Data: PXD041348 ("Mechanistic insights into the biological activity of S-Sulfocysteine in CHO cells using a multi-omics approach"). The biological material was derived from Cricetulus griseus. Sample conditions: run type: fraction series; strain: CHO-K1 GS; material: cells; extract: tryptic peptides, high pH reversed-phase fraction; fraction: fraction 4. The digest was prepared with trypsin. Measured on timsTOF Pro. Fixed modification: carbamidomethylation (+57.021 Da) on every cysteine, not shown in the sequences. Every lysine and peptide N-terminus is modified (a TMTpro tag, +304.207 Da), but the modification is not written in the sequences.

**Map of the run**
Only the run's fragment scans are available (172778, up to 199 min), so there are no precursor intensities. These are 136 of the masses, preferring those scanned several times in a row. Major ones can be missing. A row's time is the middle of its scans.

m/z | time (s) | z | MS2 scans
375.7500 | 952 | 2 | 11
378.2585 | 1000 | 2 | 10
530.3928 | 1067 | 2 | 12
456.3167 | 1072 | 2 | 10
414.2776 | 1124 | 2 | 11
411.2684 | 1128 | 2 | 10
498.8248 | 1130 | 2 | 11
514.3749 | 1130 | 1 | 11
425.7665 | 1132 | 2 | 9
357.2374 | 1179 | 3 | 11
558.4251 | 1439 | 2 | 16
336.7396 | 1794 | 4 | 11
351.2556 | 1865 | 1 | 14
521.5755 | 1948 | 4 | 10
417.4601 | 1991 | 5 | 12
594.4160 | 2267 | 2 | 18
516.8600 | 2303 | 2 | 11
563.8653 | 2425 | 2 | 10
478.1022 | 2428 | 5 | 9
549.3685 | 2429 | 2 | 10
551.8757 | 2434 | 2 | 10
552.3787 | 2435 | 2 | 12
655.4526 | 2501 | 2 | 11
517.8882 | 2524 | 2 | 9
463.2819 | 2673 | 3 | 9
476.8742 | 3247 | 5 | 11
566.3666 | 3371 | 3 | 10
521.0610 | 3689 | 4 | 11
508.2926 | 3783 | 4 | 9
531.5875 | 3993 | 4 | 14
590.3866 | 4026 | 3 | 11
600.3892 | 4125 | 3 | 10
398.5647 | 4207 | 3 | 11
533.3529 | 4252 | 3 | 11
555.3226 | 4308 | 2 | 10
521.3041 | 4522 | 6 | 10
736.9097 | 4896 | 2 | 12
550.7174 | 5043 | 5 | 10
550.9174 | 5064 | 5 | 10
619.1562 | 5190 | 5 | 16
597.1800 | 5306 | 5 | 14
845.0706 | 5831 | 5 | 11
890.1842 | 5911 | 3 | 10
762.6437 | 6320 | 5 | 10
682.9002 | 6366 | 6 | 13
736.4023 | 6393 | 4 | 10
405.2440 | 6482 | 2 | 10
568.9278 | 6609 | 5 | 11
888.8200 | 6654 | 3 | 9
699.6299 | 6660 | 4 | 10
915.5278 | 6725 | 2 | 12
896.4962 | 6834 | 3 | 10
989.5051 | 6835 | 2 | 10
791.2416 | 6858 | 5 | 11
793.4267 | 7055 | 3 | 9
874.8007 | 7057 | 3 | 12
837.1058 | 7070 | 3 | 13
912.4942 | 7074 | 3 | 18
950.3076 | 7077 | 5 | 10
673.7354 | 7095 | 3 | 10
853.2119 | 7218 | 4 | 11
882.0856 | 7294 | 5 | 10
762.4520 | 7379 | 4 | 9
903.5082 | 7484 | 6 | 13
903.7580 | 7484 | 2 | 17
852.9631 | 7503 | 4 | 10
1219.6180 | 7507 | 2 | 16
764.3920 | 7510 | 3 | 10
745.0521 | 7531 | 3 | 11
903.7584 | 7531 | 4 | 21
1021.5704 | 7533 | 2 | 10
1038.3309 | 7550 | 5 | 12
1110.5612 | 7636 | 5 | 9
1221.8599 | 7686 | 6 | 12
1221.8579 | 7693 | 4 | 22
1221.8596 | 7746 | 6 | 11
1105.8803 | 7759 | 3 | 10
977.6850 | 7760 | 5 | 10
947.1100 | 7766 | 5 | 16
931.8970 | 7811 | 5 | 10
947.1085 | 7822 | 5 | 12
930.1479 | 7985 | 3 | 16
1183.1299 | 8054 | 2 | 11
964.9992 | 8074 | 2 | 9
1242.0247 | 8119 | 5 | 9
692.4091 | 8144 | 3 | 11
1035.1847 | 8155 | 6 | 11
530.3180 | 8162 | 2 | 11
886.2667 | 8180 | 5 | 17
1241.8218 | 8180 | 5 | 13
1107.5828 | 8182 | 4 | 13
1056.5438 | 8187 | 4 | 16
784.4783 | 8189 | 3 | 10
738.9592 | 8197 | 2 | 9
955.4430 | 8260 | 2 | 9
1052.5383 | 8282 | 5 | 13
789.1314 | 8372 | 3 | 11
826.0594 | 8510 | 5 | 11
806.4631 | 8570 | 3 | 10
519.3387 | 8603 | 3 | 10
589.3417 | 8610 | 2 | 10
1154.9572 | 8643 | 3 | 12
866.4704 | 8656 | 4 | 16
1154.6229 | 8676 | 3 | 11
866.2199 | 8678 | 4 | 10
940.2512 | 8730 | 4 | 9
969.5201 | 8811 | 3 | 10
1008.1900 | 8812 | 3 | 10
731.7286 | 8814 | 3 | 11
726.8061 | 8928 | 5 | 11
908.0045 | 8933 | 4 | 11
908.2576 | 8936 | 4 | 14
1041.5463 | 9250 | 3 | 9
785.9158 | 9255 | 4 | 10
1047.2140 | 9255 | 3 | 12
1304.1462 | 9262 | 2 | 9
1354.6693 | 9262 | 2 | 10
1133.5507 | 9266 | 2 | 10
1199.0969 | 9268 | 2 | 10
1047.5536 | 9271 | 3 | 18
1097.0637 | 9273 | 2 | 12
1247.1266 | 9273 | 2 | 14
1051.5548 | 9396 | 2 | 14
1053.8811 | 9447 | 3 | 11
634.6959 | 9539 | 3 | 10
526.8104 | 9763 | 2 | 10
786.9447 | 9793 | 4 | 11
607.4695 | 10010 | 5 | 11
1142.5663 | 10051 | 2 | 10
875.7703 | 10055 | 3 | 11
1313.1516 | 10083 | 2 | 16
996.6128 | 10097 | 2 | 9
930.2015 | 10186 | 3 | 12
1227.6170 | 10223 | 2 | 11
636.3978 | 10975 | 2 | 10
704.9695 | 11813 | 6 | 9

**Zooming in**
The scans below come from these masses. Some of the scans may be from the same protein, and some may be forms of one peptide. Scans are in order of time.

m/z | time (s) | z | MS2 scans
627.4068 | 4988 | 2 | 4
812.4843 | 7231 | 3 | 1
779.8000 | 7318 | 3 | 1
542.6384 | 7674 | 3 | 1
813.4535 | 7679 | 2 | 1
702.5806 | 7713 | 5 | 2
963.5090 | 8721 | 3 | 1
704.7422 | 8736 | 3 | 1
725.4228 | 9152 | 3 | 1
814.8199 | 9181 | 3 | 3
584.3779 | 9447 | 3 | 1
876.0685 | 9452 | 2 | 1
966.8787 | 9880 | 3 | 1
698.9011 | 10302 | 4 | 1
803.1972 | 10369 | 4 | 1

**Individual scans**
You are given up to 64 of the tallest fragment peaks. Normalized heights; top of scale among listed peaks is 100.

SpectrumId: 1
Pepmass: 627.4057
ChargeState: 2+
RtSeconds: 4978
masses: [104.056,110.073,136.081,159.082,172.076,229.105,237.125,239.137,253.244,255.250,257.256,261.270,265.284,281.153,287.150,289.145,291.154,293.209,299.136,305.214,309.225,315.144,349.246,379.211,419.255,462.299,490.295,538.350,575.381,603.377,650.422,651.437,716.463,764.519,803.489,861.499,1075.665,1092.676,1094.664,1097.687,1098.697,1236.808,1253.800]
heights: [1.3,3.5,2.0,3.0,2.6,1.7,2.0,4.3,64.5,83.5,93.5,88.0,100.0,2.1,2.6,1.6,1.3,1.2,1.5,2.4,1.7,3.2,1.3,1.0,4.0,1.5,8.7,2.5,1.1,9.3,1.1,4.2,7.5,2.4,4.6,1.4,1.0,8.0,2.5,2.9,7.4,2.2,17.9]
Hits: {"AGGIISK": "90%"}
Marked peaks:
305.214 intact tag
462.299 a3
490.295 b3
538.350 y2
575.381 a4
603.377 b4
651.437 y3
716.463 b5
764.519 y4
803.489 b6
1253.800 precursor

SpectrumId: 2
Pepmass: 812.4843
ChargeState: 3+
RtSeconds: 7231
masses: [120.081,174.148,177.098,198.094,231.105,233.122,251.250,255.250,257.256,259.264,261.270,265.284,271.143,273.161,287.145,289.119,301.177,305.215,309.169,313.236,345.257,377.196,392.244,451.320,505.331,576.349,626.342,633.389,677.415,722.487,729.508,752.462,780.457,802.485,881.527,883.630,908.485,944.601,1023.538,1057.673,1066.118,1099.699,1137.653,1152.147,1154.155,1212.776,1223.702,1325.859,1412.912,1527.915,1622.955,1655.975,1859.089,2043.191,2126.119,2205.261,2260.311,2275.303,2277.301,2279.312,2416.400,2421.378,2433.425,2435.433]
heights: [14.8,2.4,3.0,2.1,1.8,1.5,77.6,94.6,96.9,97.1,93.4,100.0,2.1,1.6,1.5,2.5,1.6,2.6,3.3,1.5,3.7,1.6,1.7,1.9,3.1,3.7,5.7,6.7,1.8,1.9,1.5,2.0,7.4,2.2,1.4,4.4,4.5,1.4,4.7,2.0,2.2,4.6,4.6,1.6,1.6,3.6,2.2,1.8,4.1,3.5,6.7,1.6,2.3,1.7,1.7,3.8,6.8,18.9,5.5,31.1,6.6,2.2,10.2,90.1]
Hits: {"SLAGFQDSILTDKK": "90%"}
Marked peaks:
120.081 immonium F
305.215 intact tag
392.244 b1
451.320 y1
505.331 b2
633.389 b4
752.462 a5
780.457 b5
883.630 y2
1023.538 b7
1099.699 y4
1212.776 y5
1325.859 y6
1412.912 y7
1527.915 y8
1655.975 y9
2435.433 precursor

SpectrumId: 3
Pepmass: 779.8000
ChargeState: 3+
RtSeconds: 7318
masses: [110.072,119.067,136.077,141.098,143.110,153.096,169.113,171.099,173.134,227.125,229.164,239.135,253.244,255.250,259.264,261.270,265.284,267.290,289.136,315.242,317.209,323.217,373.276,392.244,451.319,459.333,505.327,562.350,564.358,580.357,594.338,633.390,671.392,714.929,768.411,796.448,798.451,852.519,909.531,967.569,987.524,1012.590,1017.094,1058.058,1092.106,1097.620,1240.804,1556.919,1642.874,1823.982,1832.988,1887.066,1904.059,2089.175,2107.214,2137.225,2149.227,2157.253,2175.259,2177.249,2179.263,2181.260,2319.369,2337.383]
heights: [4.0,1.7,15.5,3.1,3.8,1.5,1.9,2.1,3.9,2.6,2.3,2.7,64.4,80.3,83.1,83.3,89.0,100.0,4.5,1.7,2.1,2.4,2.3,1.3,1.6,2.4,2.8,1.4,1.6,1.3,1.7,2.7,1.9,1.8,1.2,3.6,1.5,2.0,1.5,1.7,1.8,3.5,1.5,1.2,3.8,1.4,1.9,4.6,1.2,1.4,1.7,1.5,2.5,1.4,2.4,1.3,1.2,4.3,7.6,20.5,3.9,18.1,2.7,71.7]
Hits: {"SLGAYISTLDKEK": "90%"}
Marked peaks:
136.077 immonium Y
392.244 b1
451.319 y1
505.327 b2
562.350 b3
564.358 y4^2
580.357 y2
633.390 b4
714.929 y7^2
796.448 b5
909.531 b6
1097.620 b8
1887.066 b12
2337.383 precursor

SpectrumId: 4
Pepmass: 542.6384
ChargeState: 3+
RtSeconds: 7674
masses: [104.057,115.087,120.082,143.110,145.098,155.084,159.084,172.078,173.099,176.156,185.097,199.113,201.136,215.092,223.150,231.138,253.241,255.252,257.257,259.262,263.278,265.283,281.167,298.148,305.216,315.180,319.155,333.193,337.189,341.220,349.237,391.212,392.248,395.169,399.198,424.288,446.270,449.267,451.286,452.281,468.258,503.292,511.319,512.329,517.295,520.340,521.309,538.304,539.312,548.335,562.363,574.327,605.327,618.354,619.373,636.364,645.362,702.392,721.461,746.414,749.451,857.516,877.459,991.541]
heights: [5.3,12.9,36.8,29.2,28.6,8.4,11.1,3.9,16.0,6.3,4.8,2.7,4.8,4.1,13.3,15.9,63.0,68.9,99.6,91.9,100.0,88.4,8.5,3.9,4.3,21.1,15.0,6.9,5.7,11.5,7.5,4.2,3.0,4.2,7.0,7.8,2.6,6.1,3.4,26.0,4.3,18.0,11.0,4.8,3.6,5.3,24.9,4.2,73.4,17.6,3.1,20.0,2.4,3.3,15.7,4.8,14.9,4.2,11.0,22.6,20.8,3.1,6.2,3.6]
Hits: {"FSPLMTAAGLGTR": "99%"}
Marked peaks:
120.082 immonium F
305.216 intact tag
315.180 y3-18
424.288 a1
446.270 y4
452.281 b1
503.292 y5
511.319 a2
521.309 b2-18
539.312 b2
574.327 y6
618.354 b3-18
636.364 b3
645.362 y7
746.414 y8
749.451 b4
877.459 y9

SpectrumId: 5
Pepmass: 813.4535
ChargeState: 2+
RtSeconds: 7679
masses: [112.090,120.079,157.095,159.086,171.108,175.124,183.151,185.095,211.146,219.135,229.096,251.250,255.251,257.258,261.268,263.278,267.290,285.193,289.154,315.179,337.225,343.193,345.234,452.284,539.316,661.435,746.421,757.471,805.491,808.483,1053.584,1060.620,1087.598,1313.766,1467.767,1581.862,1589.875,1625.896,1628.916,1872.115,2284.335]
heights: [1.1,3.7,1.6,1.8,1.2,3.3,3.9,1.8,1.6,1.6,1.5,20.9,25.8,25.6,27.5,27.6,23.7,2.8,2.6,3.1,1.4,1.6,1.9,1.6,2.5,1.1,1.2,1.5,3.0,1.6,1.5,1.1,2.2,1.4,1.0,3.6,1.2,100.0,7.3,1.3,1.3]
Same neutral mass as scan 4, at another charge and at about the same time. The peaks in common include scan 4's b1, b2 and y8.
Hits: {"FSPLMTAAGLGTR": "90%"}
Marked peaks:
120.079 immonium F
315.179 y3-18
452.284 b1
539.316 b2
746.421 y8
1087.598 y11
1625.896 precursor

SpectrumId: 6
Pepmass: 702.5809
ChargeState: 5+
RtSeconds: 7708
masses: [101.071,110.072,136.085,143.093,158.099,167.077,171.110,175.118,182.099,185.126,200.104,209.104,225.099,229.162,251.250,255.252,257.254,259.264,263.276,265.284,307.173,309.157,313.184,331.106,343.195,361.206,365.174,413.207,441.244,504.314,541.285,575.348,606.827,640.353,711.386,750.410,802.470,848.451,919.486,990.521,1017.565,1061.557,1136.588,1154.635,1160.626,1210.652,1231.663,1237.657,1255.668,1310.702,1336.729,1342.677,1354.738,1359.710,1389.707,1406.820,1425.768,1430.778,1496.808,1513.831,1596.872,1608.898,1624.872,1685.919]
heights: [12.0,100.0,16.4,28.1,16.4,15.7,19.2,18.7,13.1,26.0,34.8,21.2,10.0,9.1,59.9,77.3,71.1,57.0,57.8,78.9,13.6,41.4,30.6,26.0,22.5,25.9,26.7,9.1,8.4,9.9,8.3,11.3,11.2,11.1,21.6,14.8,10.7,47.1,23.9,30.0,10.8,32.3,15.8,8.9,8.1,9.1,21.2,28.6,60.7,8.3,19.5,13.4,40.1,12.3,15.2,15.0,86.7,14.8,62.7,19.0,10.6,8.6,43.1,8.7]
Hits: {"GAAAQVQSHTVAAQAQALAAQAVAAAHAVQTHR": "99%"}
Marked peaks:
101.071 immonium Q
110.072 immonium H
175.118 y1
200.104 int AQ
209.104 int AH
225.099 int SH
313.184 int QAL
343.195 int TVAA
504.314 b3
541.285 y4
575.348 b4
640.353 y5
711.386 y6
802.470 b6
848.451 y7
919.486 y8
990.521 y9
1017.565 b8
1061.557 y10
1154.635 b9
1160.626 y11
1231.663 y12
1237.657 b10-18
1255.668 b10
1336.729 b11-18
1342.677 y13-17
1354.738 b11
1359.710 y13
1425.768 b12
1430.778 y14
1496.808 b13
1596.872 y16-18
1624.872 b14
1685.919 y17

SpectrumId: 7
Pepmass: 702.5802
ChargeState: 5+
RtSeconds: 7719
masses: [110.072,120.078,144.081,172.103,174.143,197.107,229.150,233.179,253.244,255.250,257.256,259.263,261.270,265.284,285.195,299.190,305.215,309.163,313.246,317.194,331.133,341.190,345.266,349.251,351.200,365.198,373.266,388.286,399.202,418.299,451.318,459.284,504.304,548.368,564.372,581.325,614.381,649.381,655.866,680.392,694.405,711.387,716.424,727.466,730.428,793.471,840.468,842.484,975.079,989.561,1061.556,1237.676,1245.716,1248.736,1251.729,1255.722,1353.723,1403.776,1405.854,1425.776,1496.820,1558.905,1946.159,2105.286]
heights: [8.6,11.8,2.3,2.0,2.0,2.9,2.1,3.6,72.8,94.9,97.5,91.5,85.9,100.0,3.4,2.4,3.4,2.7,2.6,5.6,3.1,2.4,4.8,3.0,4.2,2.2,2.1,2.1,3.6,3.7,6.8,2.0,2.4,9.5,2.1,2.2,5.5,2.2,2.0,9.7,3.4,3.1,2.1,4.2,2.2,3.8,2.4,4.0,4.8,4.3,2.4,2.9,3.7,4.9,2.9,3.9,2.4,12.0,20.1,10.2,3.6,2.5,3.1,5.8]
Same precursor as scan 6 and at about the same time. The peaks in common include that scan's b3, b12, b13, y6 and y10.
Hits: {"GAAAQVQSHTVAAQAQALAAQAVAAAHAVQTHR": "60%", "anything else": "40%"}
Marked peaks:
110.072 immonium H
305.215 intact tag
504.304 b3
711.387 y6
1061.556 y10
1237.676 b10-18
1425.776 b12
1496.820 b13

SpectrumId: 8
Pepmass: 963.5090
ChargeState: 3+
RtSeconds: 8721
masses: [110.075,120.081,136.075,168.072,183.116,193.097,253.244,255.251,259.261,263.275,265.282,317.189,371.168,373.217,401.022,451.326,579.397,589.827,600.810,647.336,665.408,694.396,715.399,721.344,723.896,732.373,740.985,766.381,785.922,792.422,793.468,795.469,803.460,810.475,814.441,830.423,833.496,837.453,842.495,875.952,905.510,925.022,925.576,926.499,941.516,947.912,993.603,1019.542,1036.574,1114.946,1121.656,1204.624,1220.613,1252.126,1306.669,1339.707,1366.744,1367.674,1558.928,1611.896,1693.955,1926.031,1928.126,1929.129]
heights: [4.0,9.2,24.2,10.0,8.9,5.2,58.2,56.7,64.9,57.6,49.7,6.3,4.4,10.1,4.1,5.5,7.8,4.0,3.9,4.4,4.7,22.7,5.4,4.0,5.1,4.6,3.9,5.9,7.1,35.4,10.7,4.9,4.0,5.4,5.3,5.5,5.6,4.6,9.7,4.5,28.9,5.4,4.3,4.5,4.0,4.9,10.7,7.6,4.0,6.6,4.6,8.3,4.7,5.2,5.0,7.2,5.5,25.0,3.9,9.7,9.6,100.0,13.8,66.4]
Hits: {"DCLVLNQGYLSEAGASLVDQK": "99%"}
Marked peaks:
136.075 immonium Y
451.326 y1
694.396 y3
792.422 b4
793.468 y4
905.510 b5
926.499 y15-18^2
993.603 y6
1019.542 b6
1121.656 y8
1204.624 b8
1367.674 b9

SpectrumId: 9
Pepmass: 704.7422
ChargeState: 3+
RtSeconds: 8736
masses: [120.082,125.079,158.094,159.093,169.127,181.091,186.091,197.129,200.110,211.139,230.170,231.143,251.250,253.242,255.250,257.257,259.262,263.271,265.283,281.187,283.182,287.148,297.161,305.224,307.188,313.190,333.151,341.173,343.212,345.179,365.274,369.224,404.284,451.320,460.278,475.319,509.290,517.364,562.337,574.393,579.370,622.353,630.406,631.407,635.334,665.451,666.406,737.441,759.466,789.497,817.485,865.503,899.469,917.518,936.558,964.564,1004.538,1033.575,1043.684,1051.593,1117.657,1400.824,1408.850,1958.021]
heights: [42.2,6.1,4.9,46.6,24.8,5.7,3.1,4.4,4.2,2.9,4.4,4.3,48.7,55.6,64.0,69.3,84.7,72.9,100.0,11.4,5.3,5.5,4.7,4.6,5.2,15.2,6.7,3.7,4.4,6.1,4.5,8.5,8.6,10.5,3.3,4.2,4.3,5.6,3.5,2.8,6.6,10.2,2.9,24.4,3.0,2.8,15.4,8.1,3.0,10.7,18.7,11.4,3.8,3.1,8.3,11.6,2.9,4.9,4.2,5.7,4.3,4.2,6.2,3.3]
Hits: {"VLNWFSPVQASQK": "99%"}
Marked peaks:
120.082 immonium F
159.093 immonium W
369.224 y4^2
404.284 b1
451.320 y1
517.364 b2
579.370 y2
631.407 b3
666.406 y3
737.441 y4
817.485 b4
865.503 y5
936.558 a5
964.564 b5
1033.575 b6-18
1051.593 b6

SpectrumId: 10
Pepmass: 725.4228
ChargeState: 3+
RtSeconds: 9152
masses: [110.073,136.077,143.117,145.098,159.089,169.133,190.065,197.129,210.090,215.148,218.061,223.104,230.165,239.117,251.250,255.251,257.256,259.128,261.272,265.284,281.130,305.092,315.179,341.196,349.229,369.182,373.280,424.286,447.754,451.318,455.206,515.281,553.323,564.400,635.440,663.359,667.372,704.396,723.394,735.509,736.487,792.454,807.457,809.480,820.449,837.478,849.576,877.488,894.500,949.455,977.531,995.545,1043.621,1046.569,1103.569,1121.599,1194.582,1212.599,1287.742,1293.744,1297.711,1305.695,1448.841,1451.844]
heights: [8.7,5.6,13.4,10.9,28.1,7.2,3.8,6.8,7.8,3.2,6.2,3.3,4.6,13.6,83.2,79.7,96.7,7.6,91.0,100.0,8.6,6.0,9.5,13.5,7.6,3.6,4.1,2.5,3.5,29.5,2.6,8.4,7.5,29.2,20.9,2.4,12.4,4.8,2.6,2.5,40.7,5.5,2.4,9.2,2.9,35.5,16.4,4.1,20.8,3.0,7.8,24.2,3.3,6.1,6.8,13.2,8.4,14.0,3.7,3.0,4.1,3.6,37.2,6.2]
Hits: {"FTNGLGTCGLLTALK": "99%"}
Marked peaks:
424.286 a1
451.318 y1
564.400 y2
635.440 y3
667.372 b3
736.487 y4
809.480 a5
820.449 b5-17
837.478 b5
849.576 y5
894.500 b6
977.531 b7-18
995.545 b7
1194.582 b9-18
1212.599 b9

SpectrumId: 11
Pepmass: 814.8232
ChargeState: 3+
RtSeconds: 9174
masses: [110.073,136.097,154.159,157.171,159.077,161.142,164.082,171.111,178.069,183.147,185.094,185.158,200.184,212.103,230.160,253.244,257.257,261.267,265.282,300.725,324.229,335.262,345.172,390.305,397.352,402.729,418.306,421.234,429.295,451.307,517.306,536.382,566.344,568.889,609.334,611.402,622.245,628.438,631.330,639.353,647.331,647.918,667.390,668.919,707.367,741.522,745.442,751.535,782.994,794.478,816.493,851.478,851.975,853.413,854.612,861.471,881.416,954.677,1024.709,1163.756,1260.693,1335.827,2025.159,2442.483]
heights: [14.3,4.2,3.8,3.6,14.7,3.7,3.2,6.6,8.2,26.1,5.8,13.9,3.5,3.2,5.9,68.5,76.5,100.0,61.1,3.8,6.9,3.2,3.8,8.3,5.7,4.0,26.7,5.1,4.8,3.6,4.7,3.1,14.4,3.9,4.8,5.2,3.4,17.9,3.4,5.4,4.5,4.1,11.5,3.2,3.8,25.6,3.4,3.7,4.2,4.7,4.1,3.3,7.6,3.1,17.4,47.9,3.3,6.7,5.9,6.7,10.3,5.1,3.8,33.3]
Hits: {"LPLLLVASAGTAAVGHTDK": "99%"}
Marked peaks:
110.073 immonium H
324.229 int PLL
390.305 a1
402.729 y4^2
418.306 b1
536.382 int PLLLV
566.344 y2
628.438 b3
667.390 y3
741.522 b4
851.478 y15^2
854.612 b5
861.471 y5
1024.709 b7
1260.693 y10
2025.159 y18

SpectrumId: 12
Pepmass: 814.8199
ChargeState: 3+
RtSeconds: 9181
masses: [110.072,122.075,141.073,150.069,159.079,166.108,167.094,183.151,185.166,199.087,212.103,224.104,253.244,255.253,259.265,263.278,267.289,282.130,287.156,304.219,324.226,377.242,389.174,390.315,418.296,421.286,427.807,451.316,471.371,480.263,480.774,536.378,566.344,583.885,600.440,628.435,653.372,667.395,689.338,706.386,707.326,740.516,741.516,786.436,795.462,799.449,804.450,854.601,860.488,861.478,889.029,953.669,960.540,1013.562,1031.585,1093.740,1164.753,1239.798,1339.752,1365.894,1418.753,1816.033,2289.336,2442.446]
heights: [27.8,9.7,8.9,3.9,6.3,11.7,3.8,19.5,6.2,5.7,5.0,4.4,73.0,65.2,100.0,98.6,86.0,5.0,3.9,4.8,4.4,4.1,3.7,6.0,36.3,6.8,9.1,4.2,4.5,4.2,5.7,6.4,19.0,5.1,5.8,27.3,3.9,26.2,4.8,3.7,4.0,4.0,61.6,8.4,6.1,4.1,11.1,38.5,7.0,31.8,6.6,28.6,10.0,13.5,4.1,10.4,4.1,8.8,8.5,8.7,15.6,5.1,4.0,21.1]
Same precursor as scan 11 and at about the same time. Shared peaks include scan 11's b1, b3, b4, b5, y2, y3 and y5.
Hits: {"LPLLLVASAGTAAVGHTDK": "99%"}
Marked peaks:
110.072 immonium H
324.226 int PLL
418.296 b1
451.316 y1
480.774 y6^2
536.378 int PLLLV
566.344 y2
600.440 a3
628.435 b3
667.395 y3
741.516 b4
786.436 y4-18
804.450 y4
854.601 b5
861.478 y5
953.669 b6
960.540 y6
1013.562 y7-18
1031.585 y7
1093.740 b8-18
1164.753 b9-18
1239.798 b10
1418.753 y12
2442.446 precursor

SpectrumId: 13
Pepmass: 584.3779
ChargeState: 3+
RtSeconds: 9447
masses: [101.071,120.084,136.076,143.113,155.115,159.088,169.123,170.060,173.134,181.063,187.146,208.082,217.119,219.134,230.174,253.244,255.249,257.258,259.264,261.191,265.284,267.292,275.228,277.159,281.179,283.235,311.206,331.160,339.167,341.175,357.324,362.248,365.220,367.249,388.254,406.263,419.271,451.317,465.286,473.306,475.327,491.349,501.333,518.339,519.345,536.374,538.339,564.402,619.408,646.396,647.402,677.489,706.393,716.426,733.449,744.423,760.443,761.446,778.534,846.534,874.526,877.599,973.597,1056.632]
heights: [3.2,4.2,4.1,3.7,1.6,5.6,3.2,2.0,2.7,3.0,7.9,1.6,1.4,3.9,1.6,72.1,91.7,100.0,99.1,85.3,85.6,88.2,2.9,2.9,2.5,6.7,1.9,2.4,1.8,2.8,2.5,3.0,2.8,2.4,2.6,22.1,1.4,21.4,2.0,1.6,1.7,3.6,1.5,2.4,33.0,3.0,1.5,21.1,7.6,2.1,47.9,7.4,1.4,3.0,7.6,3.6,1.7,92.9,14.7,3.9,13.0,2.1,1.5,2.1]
Hits: {"TLQNIVTLLK": "99%"}
Marked peaks:
101.071 immonium Q
406.263 b1
451.317 y1
491.349 a2
501.333 b2-18
519.345 b2
564.402 y2
619.408 a3
647.402 b3
677.489 y3
733.449 a4
744.423 b4-17
761.446 b4
778.534 y4
846.534 a5
874.526 b5
877.599 y5
973.597 b6
1056.632 b7-18

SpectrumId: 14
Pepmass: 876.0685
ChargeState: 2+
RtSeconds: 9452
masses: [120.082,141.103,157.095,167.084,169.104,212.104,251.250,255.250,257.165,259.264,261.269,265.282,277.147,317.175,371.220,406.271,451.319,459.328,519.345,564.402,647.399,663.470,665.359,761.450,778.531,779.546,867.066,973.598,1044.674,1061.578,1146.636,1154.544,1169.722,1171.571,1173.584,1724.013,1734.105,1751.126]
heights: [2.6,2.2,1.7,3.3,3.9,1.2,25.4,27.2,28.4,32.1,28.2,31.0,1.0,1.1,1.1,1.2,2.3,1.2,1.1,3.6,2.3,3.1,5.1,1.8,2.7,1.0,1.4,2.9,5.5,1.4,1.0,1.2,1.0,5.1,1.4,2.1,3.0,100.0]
Same neutral mass as scan 13, at another charge and at about the same time. The peaks in common include scan 13's b2, b3, b4, b6, y1, y2 and y4.
Hits: {"TLQNIVTLLK": "90%"}
Marked peaks:
451.319 y1
519.345 b2
564.402 y2
647.399 b3
761.450 b4
778.531 y4
867.066 precursor-18^2
973.598 b6
1169.722 b8-18
1751.126 precursor

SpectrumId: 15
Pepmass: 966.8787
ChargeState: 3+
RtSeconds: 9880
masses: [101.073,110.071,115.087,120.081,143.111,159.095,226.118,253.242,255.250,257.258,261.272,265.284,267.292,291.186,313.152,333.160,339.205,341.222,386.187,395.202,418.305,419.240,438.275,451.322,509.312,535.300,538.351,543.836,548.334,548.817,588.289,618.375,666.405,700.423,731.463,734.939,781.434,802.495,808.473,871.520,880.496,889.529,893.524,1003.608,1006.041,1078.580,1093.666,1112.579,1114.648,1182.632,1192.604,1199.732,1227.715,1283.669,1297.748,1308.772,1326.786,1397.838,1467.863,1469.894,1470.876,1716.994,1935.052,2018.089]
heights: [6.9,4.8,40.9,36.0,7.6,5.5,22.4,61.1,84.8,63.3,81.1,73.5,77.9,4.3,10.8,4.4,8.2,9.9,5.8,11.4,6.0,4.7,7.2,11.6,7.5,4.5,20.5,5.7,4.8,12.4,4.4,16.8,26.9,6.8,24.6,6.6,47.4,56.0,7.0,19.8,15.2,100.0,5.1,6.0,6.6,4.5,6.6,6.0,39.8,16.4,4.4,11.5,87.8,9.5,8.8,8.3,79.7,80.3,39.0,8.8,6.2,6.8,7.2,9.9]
Hits: {"LEALASPQIVAAFTSQSVDQSK": "99%"}
Marked peaks:
120.081 immonium F
226.118 int PQ
313.152 int SPQ
418.305 b1
451.322 y1
538.351 y2
618.375 b3
666.405 y3
731.463 b4
781.434 y4
802.495 b5
871.520 b6-18
880.496 y5
889.529 b6
1078.580 y7-17
1114.648 b8
1182.632 y8
1199.732 a9
1227.715 b9
1283.669 y9
1308.772 b10-18
1326.786 b10
1397.838 b11
1716.994 b14

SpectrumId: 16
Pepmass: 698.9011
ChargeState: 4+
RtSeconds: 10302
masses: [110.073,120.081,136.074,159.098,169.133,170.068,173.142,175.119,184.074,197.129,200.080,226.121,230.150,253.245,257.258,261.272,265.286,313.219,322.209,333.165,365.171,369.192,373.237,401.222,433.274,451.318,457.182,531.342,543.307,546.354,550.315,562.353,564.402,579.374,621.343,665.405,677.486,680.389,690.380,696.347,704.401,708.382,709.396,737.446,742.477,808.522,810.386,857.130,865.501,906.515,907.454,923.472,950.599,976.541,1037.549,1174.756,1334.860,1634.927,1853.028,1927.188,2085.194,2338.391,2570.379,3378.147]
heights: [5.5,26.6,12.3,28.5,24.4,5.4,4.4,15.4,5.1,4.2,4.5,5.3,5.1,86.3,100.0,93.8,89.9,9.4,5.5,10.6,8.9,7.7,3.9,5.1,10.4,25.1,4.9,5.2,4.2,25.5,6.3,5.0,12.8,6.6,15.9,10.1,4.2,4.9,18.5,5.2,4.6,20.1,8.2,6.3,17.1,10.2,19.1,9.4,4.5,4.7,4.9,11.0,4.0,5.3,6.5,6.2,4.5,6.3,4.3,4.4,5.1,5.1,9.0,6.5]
Relative to scan 9, this peptide measures about 680.37 Da heavier. Recurring here: that scan's y1, y2, y4 and y5.
Hits: {"QIPVVGSVLNWFSPVQASQK": "90%"}
Marked peaks:
120.081 immonium F
433.274 b1
451.318 y1
546.354 b2
562.353 y2-17
579.374 y2
737.446 y4
742.477 b4
865.501 y5
976.541 y15^2

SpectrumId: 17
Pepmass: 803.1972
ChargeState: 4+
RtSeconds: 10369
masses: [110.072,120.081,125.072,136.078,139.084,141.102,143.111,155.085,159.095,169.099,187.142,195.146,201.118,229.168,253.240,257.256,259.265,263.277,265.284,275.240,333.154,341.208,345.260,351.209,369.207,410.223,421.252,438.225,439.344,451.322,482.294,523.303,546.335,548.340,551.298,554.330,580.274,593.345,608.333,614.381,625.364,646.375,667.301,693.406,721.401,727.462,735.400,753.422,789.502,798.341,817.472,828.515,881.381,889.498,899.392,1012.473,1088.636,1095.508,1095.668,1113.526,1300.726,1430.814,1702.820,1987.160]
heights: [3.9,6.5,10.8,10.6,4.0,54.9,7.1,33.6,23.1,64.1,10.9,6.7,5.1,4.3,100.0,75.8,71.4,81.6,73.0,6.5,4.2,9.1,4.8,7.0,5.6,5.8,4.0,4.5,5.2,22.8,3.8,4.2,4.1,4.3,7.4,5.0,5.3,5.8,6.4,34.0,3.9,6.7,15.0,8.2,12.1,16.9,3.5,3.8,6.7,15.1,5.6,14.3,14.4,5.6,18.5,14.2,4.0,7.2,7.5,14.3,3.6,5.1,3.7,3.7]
Hits: {"CDSMTLTPGPWLGLPAIPAVTLYK": "90%"}
Marked peaks:
136.078 immonium Y
451.322 y1
482.294 int PAVTL
548.340 y7^2
551.298 int PGPWL
580.274 b2
614.381 y2
667.301 b3
727.462 y3
798.341 b4
828.515 y4
881.381 b5-18
899.392 b5
1012.473 b6
1095.508 b7-18
1095.668 y7
1113.526 b7
1702.820 b13-18

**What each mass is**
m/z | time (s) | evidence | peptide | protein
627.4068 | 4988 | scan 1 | AGGIISK | 40S ribosomal protein S21 (A0A8C2QGP5)
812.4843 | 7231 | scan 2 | SLAGFQDSILTDKK | Cog7
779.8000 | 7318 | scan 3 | SLGAYISTLDKEK | Pyridoxal-dependent decarboxylase domain-containing protein 1 (A0A061IPF9)
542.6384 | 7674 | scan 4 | FSPLMTAAGLGTR | Pyridoxal-dependent decarboxylase domain-containing protein 1 (A0A061IPF9)
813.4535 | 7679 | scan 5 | FSPLMTAAGLGTR | Pyridoxal-dependent decarboxylase domain-containing protein 1 (A0A061IPF9)
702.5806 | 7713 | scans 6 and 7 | GAAAQVQSHTVAAQAQALAAQAVAAAHAVQTHR | Pi4k2a
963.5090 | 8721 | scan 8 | DCLVLNQGYLSEAGASLVDQK | Pi4k2a
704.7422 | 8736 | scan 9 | VLNWFSPVQASQK | Pyridoxal-dependent decarboxylase domain-containing protein 1 (A0A061IPF9)
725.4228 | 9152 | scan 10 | FTNGLGTCGLLTALK | Cog7
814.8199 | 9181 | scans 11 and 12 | LPLLLVASAGTAAVGHTDK | Pyridoxal-dependent decarboxylase domain-containing protein 1 (A0A061IPF9)
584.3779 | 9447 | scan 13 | TLQNIVTLLK | Cog7
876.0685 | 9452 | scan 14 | TLQNIVTLLK | Cog7
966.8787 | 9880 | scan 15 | LEALASPQIVAAFTSQSVDQSK | Cog7
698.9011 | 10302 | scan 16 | QIPVVGSVLNWFSPVQASQK | Pyridoxal-dependent decarboxylase domain-containing protein 1 (A0A061IPF9)
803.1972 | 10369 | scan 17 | CDSMTLTPGPWLGLPAIPAVTLYK | Pyridoxal-dependent decarboxylase domain-containing protein 1 (A0A061IPF9)

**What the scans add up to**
- Scans 2, 10, 13, 14 and 15: 4 peptides of Conserved oligomeric Golgi complex subunit 7 (Cog7, A0A8C2N0L6). These scans cover residues 184-205, 412-426, 509-522 and 732-741 of its 770 residues.
- Scans 3, 4, 5, 9, 11, 12, 16 and 17: 6 peptides of Pyridoxal-dependent decarboxylase domain-containing protein 1 (H671_1g2072, A0A061IPF9). These scans cover residues 97-109, 234-252, 292-315, 459-471 and 640-659 of its 805 residues.
- Scans 6 and 8: 2 peptides of Phosphatidylinositol 4-kinase type 2 (Pi4k2a, A0A8C2LMT4). These scans cover residues 66-98 and 181-201 of its 478 residues. Scan 7 may belong here too.